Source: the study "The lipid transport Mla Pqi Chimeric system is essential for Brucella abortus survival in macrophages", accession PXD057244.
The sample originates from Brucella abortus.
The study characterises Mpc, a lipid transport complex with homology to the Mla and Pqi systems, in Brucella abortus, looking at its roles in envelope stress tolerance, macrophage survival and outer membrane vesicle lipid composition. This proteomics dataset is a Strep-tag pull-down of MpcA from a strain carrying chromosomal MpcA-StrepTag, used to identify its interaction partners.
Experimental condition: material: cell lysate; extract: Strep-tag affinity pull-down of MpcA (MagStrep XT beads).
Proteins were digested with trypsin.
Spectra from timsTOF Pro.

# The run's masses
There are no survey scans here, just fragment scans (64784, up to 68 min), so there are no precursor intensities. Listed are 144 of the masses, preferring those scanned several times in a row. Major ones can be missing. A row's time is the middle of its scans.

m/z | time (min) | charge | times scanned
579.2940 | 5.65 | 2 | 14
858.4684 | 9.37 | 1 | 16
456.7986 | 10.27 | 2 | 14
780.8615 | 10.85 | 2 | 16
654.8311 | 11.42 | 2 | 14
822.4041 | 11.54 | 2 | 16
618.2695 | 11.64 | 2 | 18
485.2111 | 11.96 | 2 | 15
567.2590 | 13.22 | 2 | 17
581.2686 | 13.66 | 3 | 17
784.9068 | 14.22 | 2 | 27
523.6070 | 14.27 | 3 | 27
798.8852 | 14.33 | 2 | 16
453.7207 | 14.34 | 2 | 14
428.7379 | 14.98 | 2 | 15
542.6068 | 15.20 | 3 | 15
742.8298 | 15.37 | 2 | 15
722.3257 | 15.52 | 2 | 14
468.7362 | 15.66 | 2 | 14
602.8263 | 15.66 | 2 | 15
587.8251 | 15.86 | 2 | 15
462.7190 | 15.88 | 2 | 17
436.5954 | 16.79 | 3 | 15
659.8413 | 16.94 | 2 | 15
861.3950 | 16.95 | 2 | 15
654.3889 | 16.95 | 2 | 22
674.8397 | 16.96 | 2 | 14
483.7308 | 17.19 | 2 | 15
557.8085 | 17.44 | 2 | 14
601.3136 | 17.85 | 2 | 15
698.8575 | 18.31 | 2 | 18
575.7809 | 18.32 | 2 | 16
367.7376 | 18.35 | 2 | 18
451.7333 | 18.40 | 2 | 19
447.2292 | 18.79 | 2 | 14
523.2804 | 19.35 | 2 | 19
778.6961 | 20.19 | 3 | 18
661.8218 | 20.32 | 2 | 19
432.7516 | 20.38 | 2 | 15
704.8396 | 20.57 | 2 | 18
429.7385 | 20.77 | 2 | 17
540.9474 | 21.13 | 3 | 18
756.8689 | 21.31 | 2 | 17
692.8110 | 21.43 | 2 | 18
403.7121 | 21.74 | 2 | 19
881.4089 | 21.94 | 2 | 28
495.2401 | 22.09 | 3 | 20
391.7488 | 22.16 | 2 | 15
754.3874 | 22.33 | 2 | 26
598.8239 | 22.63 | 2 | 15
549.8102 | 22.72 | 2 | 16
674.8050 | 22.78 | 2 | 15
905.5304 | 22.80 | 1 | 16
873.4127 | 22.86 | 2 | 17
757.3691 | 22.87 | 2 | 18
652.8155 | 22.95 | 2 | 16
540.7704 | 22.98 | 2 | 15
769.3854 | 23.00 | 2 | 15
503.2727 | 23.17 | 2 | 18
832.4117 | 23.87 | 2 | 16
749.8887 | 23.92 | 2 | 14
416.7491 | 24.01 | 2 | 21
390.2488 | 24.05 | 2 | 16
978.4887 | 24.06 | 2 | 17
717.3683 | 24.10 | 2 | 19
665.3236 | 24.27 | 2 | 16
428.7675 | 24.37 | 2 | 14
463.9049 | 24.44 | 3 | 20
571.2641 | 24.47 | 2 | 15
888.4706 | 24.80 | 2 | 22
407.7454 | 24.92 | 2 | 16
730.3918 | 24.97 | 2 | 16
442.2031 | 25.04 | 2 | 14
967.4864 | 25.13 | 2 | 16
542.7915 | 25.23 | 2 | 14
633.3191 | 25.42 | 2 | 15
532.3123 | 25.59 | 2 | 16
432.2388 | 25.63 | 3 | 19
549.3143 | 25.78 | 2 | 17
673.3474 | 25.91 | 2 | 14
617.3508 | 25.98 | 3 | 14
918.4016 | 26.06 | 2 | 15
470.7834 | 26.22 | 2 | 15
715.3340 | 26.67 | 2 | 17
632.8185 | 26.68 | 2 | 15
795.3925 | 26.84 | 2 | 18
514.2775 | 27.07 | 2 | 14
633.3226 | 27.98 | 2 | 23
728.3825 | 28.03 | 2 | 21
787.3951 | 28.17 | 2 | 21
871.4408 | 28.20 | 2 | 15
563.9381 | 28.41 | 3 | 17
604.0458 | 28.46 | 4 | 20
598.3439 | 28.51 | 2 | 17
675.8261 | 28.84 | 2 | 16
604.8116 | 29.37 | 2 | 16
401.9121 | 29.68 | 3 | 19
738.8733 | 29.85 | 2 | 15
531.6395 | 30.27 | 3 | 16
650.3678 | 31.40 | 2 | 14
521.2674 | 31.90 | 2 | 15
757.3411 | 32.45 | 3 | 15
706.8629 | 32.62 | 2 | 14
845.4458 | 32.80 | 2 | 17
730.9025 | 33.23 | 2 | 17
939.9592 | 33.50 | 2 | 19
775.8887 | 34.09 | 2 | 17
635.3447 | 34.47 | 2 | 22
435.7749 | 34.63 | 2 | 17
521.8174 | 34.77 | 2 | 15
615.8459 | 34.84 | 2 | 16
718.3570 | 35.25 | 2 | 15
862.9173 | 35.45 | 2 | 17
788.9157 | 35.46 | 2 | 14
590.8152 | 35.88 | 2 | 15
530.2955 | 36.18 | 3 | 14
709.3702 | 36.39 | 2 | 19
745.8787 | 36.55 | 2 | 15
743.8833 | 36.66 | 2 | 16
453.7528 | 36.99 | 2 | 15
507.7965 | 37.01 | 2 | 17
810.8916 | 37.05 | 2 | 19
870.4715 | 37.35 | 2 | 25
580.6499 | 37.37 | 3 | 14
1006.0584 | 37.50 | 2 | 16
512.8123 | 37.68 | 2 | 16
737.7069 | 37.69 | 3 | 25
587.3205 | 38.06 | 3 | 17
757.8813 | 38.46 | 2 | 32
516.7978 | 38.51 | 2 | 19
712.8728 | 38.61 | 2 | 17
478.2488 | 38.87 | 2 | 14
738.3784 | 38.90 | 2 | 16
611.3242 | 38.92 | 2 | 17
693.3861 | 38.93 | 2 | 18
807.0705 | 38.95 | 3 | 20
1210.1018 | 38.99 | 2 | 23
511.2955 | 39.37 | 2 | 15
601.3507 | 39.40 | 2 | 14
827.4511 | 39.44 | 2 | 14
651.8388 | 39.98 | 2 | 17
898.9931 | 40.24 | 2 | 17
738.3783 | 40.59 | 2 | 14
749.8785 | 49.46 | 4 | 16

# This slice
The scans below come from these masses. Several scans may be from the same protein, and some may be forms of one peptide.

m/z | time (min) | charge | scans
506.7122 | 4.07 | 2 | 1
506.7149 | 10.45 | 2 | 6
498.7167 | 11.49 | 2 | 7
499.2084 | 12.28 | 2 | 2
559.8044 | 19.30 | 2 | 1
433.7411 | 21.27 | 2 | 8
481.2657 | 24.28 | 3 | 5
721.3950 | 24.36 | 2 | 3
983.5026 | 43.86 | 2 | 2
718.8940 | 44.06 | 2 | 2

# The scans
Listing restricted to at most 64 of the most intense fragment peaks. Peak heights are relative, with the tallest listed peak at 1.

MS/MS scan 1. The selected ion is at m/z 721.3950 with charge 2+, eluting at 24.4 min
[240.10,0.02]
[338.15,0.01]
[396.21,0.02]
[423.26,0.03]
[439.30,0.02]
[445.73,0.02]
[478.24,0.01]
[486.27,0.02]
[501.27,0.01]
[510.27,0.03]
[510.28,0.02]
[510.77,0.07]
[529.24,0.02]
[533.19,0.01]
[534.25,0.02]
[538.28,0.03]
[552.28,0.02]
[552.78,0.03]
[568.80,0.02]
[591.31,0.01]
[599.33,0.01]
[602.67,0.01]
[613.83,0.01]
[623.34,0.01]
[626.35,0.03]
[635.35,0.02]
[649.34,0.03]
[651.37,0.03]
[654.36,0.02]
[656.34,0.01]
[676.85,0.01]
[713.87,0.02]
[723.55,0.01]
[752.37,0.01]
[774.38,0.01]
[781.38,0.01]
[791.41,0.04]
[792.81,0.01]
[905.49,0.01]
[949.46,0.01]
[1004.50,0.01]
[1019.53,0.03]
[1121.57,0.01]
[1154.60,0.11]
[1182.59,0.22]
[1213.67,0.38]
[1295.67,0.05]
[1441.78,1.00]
Sequence: LDTRPAHLDYLK, 0.99
Protein: YCII-related domain-containing protein (BruAb1_1867, Q57B05)
Peaks accounted for:
m/z 423.26: y3
m/z 538.28: y4
m/z 651.37: y5
m/z 1213.67: y10
m/z 486.27: b4
m/z 654.36: b6
m/z 791.41: b7
m/z 396.21: b7^2
m/z 1019.53: b9
m/z 510.27: b9^2
m/z 1182.59: b10
m/z 1295.67: b11
m/z 656.34: y11-17^2
m/z 774.38: b7-17
m/z 501.27: b9-18^2
m/z 1154.60: a10
m/z 1441.78: parent
m/z 529.24: int. HLDY

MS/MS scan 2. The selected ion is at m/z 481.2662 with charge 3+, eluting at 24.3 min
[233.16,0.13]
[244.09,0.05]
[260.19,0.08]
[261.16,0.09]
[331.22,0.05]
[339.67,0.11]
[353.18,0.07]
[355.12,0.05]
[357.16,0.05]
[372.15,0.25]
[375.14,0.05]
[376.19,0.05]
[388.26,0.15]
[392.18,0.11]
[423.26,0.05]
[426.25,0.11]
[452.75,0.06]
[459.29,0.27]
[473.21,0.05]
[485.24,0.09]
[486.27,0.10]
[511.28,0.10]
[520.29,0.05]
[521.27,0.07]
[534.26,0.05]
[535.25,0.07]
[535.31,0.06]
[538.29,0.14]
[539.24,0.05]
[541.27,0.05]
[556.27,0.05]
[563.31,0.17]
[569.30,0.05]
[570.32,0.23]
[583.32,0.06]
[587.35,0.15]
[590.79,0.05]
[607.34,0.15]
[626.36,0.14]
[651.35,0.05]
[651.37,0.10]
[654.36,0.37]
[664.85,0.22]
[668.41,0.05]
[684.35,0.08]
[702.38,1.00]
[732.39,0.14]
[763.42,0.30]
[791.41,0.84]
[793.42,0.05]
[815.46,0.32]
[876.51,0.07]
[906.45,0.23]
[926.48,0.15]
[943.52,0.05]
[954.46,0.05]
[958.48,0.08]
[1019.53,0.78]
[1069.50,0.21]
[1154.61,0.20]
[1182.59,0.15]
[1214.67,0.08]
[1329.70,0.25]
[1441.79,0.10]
Same neutral mass as scan 1, in a different charge state and at about the same time. Recurring here: that scan's b4, b6, b7, b9, b10, y3, y4 and y5.
Sequence: LDTRPAHLDYLK, 0.99
Protein: YCII-related domain-containing protein (BruAb1_1867, Q57B05)
Peaks accounted for:
m/z 260.19: y2
m/z 423.26: y3
m/z 538.29: y4
m/z 651.37: y5
m/z 607.34: y10^2
m/z 664.85: y11^2
m/z 486.27: b4
m/z 583.32: b5
m/z 654.36: b6
m/z 791.41: b7
m/z 452.75: b8^2
m/z 1019.53: b9
m/z 1182.59: b10
m/z 520.29: y4-18
m/z 521.27: y4-17
m/z 626.36: a6
m/z 763.42: a7
m/z 1441.79: parent
m/z 426.25: int. TRPA
m/z 534.26: int. PAHLD
Likely also present: FLDQAGIAK (2+, m/z 481.77): b2 261.16, b3 376.19, y4 388.26, y5 459.29, y6 587.35, y7 702.38, y8 815.46

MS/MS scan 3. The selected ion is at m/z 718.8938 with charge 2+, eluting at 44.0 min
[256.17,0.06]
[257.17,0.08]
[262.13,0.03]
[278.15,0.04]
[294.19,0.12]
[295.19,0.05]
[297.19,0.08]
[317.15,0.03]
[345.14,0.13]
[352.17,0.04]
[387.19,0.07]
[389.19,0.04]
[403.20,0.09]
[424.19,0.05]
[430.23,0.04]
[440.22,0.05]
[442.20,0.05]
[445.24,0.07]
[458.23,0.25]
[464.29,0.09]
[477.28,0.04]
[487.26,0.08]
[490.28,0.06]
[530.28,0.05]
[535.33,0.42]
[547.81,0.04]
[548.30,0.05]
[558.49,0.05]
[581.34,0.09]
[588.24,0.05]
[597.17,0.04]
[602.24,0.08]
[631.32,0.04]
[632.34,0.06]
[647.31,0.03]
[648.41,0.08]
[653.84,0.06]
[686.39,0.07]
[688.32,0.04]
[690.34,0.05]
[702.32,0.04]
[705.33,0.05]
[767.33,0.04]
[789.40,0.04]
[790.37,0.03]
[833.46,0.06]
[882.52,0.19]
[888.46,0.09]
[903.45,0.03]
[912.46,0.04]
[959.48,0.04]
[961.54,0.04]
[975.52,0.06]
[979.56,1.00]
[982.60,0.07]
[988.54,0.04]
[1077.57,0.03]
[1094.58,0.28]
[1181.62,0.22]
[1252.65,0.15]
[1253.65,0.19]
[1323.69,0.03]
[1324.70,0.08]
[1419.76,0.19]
Sequence: IAASDPYALAGLFK, 0.99
Protein: YCII-related domain-containing protein (BruAb1_1867, Q57B05)
Peaks accounted for:
m/z 294.19: y2
m/z 464.29: y4
m/z 535.33: y5
m/z 648.41: y6
m/z 882.52: y8
m/z 979.56: y9
m/z 490.28: y9^2
m/z 1094.58: y10
m/z 547.81: y10^2
m/z 1181.62: y11
m/z 1252.65: y12
m/z 1323.69: y13
m/z 256.17: b3
m/z 458.23: b5
m/z 1077.57: y10-17
m/z 653.84: y13-17^2
m/z 440.22: b5-18
m/z 430.23: a5
m/z 345.14: int. AASD
m/z 445.24: int. PYAL
m/z 1253.65: y12+i

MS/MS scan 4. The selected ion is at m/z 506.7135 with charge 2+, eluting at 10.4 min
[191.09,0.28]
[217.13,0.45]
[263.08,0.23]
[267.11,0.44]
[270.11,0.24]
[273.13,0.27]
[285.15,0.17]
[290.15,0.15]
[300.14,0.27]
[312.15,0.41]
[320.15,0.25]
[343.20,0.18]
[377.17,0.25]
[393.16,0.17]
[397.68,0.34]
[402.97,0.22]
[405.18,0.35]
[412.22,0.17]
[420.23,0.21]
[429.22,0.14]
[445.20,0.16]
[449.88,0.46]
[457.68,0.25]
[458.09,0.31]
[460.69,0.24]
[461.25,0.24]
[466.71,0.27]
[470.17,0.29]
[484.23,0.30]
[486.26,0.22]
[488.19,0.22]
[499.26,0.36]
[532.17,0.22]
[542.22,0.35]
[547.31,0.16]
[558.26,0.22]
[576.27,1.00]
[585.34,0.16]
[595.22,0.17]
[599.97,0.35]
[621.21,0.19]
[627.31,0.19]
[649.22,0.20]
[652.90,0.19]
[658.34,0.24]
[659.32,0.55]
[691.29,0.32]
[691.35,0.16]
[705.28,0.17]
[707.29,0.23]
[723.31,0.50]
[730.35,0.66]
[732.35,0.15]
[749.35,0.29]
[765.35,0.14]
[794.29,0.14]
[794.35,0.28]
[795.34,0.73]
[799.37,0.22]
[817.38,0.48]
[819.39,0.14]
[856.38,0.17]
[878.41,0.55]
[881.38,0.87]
Sequence: MSAM[Oxidation]DNATR, 0.99
Protein: ATP synthase gamma chain (atpG, Q57B87)
Peaks accounted for:
m/z 461.25: y4
m/z 576.27: y5
m/z 723.31: y6
m/z 794.35: y7
m/z 397.68: y7^2
m/z 881.38: y8
m/z 558.26: y5-18
m/z 659.32: y6-64
m/z 730.35: y7-64
m/z 817.38: y8-64
m/z 191.09: a2

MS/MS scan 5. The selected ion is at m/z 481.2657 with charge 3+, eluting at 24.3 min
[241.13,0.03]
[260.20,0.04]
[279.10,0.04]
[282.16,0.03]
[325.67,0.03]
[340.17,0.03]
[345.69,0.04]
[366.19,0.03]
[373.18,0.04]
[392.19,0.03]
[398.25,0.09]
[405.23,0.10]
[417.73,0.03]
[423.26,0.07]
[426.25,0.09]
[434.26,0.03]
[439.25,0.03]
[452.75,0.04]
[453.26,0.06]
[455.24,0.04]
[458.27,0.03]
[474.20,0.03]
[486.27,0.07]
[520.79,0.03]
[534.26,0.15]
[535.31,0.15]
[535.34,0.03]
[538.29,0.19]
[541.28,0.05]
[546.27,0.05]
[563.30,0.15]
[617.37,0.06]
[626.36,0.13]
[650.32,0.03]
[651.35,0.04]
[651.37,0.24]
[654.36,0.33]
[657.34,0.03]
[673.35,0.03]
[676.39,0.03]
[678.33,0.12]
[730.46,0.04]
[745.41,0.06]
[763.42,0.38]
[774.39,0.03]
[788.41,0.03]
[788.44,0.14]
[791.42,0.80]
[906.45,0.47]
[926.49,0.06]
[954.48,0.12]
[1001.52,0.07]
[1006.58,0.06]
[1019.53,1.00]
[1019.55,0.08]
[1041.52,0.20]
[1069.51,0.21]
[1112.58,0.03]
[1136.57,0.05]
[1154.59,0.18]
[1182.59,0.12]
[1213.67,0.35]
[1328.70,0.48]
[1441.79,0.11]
Same neutral mass as scan 1, at another charge and at about the same time. The peaks in common include that scan's b6, b7, b9, b10, y3, y4, y5 and y10.
Sequence: LDTRPAHLDYLK, 0.99
Protein: YCII-related domain-containing protein (BruAb1_1867, Q57B05)
Peaks accounted for:
m/z 260.20: y2
m/z 423.26: y3
m/z 538.29: y4
m/z 651.37: y5
m/z 788.44: y6
m/z 1213.67: y10
m/z 405.23: y10^3
m/z 1328.70: y11
m/z 486.27: b4
m/z 654.36: b6
m/z 791.42: b7
m/z 452.75: b8^2
m/z 1019.53: b9
m/z 1182.59: b10
m/z 774.39: b7-17
m/z 1001.52: b9-18
m/z 458.27: a4
m/z 626.36: a6
m/z 763.42: a7
m/z 1441.79: parent
m/z 279.10: int. DY
m/z 373.18: int. DTR
m/z 426.25: int. TRPA

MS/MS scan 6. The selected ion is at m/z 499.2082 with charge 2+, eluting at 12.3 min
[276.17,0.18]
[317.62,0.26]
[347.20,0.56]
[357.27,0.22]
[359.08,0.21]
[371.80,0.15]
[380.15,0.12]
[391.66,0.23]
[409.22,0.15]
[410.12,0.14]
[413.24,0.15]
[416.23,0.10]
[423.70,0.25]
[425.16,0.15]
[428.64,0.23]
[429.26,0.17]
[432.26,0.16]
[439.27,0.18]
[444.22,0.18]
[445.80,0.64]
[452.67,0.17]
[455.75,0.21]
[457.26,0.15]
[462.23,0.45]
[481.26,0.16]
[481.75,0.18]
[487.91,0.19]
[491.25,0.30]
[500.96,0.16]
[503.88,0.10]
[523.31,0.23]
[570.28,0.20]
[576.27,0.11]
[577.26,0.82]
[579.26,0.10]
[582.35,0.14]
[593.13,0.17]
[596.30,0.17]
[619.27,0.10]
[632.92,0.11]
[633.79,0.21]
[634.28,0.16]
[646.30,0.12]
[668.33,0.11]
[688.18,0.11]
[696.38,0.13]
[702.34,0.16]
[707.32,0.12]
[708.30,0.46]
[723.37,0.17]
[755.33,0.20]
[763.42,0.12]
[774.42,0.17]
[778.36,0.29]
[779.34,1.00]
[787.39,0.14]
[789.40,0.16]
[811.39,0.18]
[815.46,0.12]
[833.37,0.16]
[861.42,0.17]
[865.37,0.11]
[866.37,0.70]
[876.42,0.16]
Relative to scan 4, the neutral mass is about 15.01 Da lighter. Shifted by that mass: that scan's y6 to 708.30, y7 to 779.34, y8 to 866.37.
Sequence: MSAMDN[Deamidated]ATR, 0.99
Protein: ATP synthase gamma chain (atpG, Q57B87)
Peaks accounted for:
m/z 276.17: y2
m/z 347.20: y3
m/z 462.23: y4
m/z 577.26: y5
m/z 708.30: y6
m/z 779.34: y7
m/z 866.37: y8
m/z 444.22: y4-18

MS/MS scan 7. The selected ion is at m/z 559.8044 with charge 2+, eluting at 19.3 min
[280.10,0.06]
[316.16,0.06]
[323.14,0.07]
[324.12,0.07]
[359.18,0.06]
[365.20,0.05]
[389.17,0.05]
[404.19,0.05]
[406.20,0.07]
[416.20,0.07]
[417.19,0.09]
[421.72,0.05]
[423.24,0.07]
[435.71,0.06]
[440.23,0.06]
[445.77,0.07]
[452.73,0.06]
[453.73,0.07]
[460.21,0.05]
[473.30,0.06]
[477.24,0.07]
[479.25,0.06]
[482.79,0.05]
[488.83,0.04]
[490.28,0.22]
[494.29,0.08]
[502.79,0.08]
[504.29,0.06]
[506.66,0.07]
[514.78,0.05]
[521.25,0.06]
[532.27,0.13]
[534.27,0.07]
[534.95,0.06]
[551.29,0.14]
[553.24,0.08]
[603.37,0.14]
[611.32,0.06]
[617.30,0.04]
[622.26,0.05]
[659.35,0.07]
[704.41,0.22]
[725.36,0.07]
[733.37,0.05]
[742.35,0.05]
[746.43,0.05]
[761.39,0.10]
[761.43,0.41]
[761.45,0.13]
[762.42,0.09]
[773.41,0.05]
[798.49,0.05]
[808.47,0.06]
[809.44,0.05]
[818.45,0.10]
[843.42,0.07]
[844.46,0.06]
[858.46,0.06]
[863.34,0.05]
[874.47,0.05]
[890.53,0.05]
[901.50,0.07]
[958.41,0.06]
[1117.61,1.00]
Sequence: NDKGTIIAMR, 0.90
Protein: SH3b domain-containing protein (BruAb1_2149, Q57A90)
Peaks accounted for:
m/z 490.28: y4
m/z 603.37: y5
m/z 704.41: y6
m/z 761.43: y7
m/z 611.32: b6-18
m/z 551.29: parent-17^2

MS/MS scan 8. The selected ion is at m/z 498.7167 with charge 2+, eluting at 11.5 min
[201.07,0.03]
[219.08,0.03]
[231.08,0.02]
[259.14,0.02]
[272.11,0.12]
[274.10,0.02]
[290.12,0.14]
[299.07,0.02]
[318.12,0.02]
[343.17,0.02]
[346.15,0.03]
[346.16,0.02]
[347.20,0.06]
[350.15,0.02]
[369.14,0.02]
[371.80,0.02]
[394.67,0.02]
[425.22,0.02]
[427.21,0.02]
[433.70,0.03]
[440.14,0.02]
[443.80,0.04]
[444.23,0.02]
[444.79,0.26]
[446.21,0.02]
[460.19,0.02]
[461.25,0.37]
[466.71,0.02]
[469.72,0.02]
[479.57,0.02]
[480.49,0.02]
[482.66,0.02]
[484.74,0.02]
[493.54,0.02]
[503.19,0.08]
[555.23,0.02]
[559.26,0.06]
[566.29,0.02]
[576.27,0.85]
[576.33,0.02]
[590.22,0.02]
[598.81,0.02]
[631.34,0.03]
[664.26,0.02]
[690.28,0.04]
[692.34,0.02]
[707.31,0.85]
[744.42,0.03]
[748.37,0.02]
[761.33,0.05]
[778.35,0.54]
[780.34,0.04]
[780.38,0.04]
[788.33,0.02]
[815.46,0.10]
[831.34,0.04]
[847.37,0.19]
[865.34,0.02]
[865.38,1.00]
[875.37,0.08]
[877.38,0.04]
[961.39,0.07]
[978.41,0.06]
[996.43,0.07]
Compared with scan 6, the neutral mass is about 0.98 Da lighter. Recurring here: scan 6's y3. Shifted by that mass: that scan's y4 to 461.25, y5 to 576.27, y6 to 707.31, y7 to 778.35, y8 to 865.38.
Sequence: MSAMDNATR, 0.99
Protein: ATP synthase gamma chain (atpG, Q57B87)
Peaks accounted for:
m/z 347.20: y3
m/z 461.25: y4
m/z 576.27: y5
m/z 707.31: y6
m/z 778.35: y7
m/z 865.38: y8
m/z 219.08: b2
m/z 290.12: b3
m/z 259.14: y2-17
m/z 690.28: y6-17
m/z 761.33: y7-17
m/z 847.37: y8-18
m/z 201.07: b2-18
m/z 272.11: b3-18
m/z 996.43: parent

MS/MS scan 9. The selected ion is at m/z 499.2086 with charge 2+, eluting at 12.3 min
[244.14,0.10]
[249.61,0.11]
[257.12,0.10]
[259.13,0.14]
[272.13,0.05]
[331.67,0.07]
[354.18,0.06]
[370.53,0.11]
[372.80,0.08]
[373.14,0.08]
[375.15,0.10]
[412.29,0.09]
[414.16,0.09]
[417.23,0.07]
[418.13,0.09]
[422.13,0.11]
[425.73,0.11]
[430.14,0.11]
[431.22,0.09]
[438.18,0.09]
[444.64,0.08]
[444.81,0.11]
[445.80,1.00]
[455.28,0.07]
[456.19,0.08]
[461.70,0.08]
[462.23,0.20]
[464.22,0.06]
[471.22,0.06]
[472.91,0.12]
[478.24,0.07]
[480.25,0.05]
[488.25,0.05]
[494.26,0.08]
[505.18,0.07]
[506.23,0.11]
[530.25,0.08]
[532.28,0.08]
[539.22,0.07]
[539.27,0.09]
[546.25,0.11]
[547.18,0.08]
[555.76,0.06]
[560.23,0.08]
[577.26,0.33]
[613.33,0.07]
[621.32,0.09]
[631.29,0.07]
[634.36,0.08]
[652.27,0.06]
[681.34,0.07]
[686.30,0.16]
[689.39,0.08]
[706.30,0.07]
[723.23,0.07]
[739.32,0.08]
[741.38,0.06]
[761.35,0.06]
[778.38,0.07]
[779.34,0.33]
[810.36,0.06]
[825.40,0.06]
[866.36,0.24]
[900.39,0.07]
The same precursor as scan 6 and at about the same time. Shared peaks include that scan's y4, y5, y7 and y8.
Sequence: MSAMDN[Deamidated]ATR, 0.85; something else, 0.15
Protein: ATP synthase gamma chain (atpG, Q57B87)
Peaks accounted for:
m/z 462.23: y4
m/z 577.26: y5
m/z 779.34: y7
m/z 866.36: y8
m/z 560.23: y5-17

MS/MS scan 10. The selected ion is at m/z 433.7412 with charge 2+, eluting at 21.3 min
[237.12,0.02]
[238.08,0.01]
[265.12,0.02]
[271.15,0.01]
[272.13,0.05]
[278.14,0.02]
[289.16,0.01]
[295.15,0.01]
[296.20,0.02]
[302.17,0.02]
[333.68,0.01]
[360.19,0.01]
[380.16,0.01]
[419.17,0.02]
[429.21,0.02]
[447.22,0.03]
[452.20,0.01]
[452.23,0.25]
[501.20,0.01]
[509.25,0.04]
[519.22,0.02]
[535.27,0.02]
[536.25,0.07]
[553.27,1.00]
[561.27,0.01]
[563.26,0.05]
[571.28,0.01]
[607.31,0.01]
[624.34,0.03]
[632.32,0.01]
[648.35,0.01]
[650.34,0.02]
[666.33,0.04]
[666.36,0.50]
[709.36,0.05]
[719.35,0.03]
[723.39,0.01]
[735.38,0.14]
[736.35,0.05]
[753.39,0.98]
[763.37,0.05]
Sequence: LSITYNR, 0.99
Protein: ATP synthase gamma chain (atpG, Q57B87)
Peaks accounted for:
m/z 452.23: y3
m/z 553.27: y4
m/z 666.36: y5
m/z 333.68: y5^2
m/z 753.39: y6
m/z 271.15: y2-18
m/z 272.13: y2-17
m/z 535.27: y4-18
m/z 536.25: y4-17
m/z 648.35: y5-18
m/z 735.38: y6-18
m/z 296.20: b3-18
m/z 237.12: int. TY-28
m/z 265.12: int. TY
m/z 302.17: int. SIT

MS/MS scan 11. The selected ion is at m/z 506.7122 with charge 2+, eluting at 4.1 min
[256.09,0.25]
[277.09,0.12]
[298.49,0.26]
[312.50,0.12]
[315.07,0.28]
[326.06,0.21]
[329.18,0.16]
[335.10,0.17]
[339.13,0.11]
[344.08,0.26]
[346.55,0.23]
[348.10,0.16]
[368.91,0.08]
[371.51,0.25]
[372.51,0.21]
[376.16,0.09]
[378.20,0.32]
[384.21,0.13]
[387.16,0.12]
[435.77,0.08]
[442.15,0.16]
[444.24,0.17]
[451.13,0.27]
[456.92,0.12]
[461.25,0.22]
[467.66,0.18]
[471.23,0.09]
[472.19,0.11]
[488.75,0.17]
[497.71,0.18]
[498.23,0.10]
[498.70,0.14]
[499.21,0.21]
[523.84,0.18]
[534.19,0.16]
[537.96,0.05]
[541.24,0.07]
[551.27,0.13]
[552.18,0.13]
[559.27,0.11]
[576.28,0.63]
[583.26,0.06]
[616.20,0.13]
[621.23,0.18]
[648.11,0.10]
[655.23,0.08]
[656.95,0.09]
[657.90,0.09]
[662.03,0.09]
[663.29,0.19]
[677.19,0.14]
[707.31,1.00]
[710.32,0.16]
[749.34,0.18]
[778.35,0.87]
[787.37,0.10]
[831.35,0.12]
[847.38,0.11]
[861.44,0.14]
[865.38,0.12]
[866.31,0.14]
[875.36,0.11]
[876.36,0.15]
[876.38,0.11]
Relative to scan 8, the neutral mass is about 15.99 Da heavier. Recurring here: that scan's y4, y5, y6, y7 and y8.
Sequence: M[Oxidation]SAMDNATR, 0.99
Protein: ATP synthase gamma chain (atpG, Q57B87)
Peaks accounted for:
m/z 461.25: y4
m/z 576.28: y5
m/z 707.31: y6
m/z 778.35: y7
m/z 865.38: y8
m/z 552.18: b5
m/z 847.38: y8-18
m/z 497.71: parent-18^2

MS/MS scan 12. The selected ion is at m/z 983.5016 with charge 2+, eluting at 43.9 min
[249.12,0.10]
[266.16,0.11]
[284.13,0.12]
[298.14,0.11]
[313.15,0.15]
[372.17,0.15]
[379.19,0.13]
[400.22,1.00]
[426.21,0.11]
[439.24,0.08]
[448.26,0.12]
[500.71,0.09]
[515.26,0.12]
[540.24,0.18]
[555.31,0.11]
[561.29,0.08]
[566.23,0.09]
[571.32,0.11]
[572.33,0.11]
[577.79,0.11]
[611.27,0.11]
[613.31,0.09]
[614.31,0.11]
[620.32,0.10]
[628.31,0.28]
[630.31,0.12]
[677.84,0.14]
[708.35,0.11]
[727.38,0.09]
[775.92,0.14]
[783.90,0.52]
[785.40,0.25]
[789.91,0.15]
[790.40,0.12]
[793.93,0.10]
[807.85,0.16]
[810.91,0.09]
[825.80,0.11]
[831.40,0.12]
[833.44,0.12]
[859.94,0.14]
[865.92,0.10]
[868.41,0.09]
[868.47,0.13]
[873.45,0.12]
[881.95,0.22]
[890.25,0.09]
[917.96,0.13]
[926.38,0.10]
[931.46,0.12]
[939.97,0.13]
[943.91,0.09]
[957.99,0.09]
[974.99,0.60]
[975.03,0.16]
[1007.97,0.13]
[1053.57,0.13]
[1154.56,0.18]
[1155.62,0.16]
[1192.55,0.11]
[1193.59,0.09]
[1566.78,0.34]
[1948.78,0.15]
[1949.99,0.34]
Sequence: DVTVRPWNWAINNPVNA, 0.90
Protein: YCII-related domain-containing protein (BruAb1_1867, Q57B05)
Peaks accounted for:
m/z 400.22: y4
m/z 628.31: y6
m/z 571.32: b5
m/z 1154.56: b9
m/z 577.79: b9^2
m/z 613.31: b10^2
m/z 1566.78: b13
m/z 783.90: b13^2
m/z 881.95: b15^2
m/z 298.14: b3-18
m/z 873.45: b15-17^2
m/z 974.99: parent-17^2
m/z 372.17: int. NWA

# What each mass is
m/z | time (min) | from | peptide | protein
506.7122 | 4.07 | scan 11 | M[Oxidation]SAMDNATR | atpG
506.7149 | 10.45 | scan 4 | MSAM[Oxidation]DNATR | atpG
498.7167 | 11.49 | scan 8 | MSAMDNATR | atpG
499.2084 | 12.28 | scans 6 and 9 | MSAMDN[Deamidated]ATR | atpG
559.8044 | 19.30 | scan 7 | NDKGTIIAMR | SH3b domain-containing protein (Q57A90)
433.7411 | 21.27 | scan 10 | LSITYNR | atpG
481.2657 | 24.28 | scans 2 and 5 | LDTRPAHLDYLK | YCII-related domain-containing protein (Q57B05)
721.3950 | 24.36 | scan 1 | LDTRPAHLDYLK | YCII-related domain-containing protein (Q57B05)
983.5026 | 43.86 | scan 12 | DVTVRPWNWAINNPVNA | YCII-related domain-containing protein (Q57B05)
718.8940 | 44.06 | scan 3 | IAASDPYALAGLFK | YCII-related domain-containing protein (Q57B05)

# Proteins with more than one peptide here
- Scans 1, 2, 3, 5 and 12: 3 peptides of YCII-related domain-containing protein (BruAb1_1867, Q57B05). These scans cover residues 18-29 and 66-96 of its 96 residues.
- Scans 4, 6, 8, 9, 10 and 11: 2 peptides of ATP synthase gamma chain (atpG, Q57B87). These scans cover residues 249-257 and 266-272 of its 292 residues.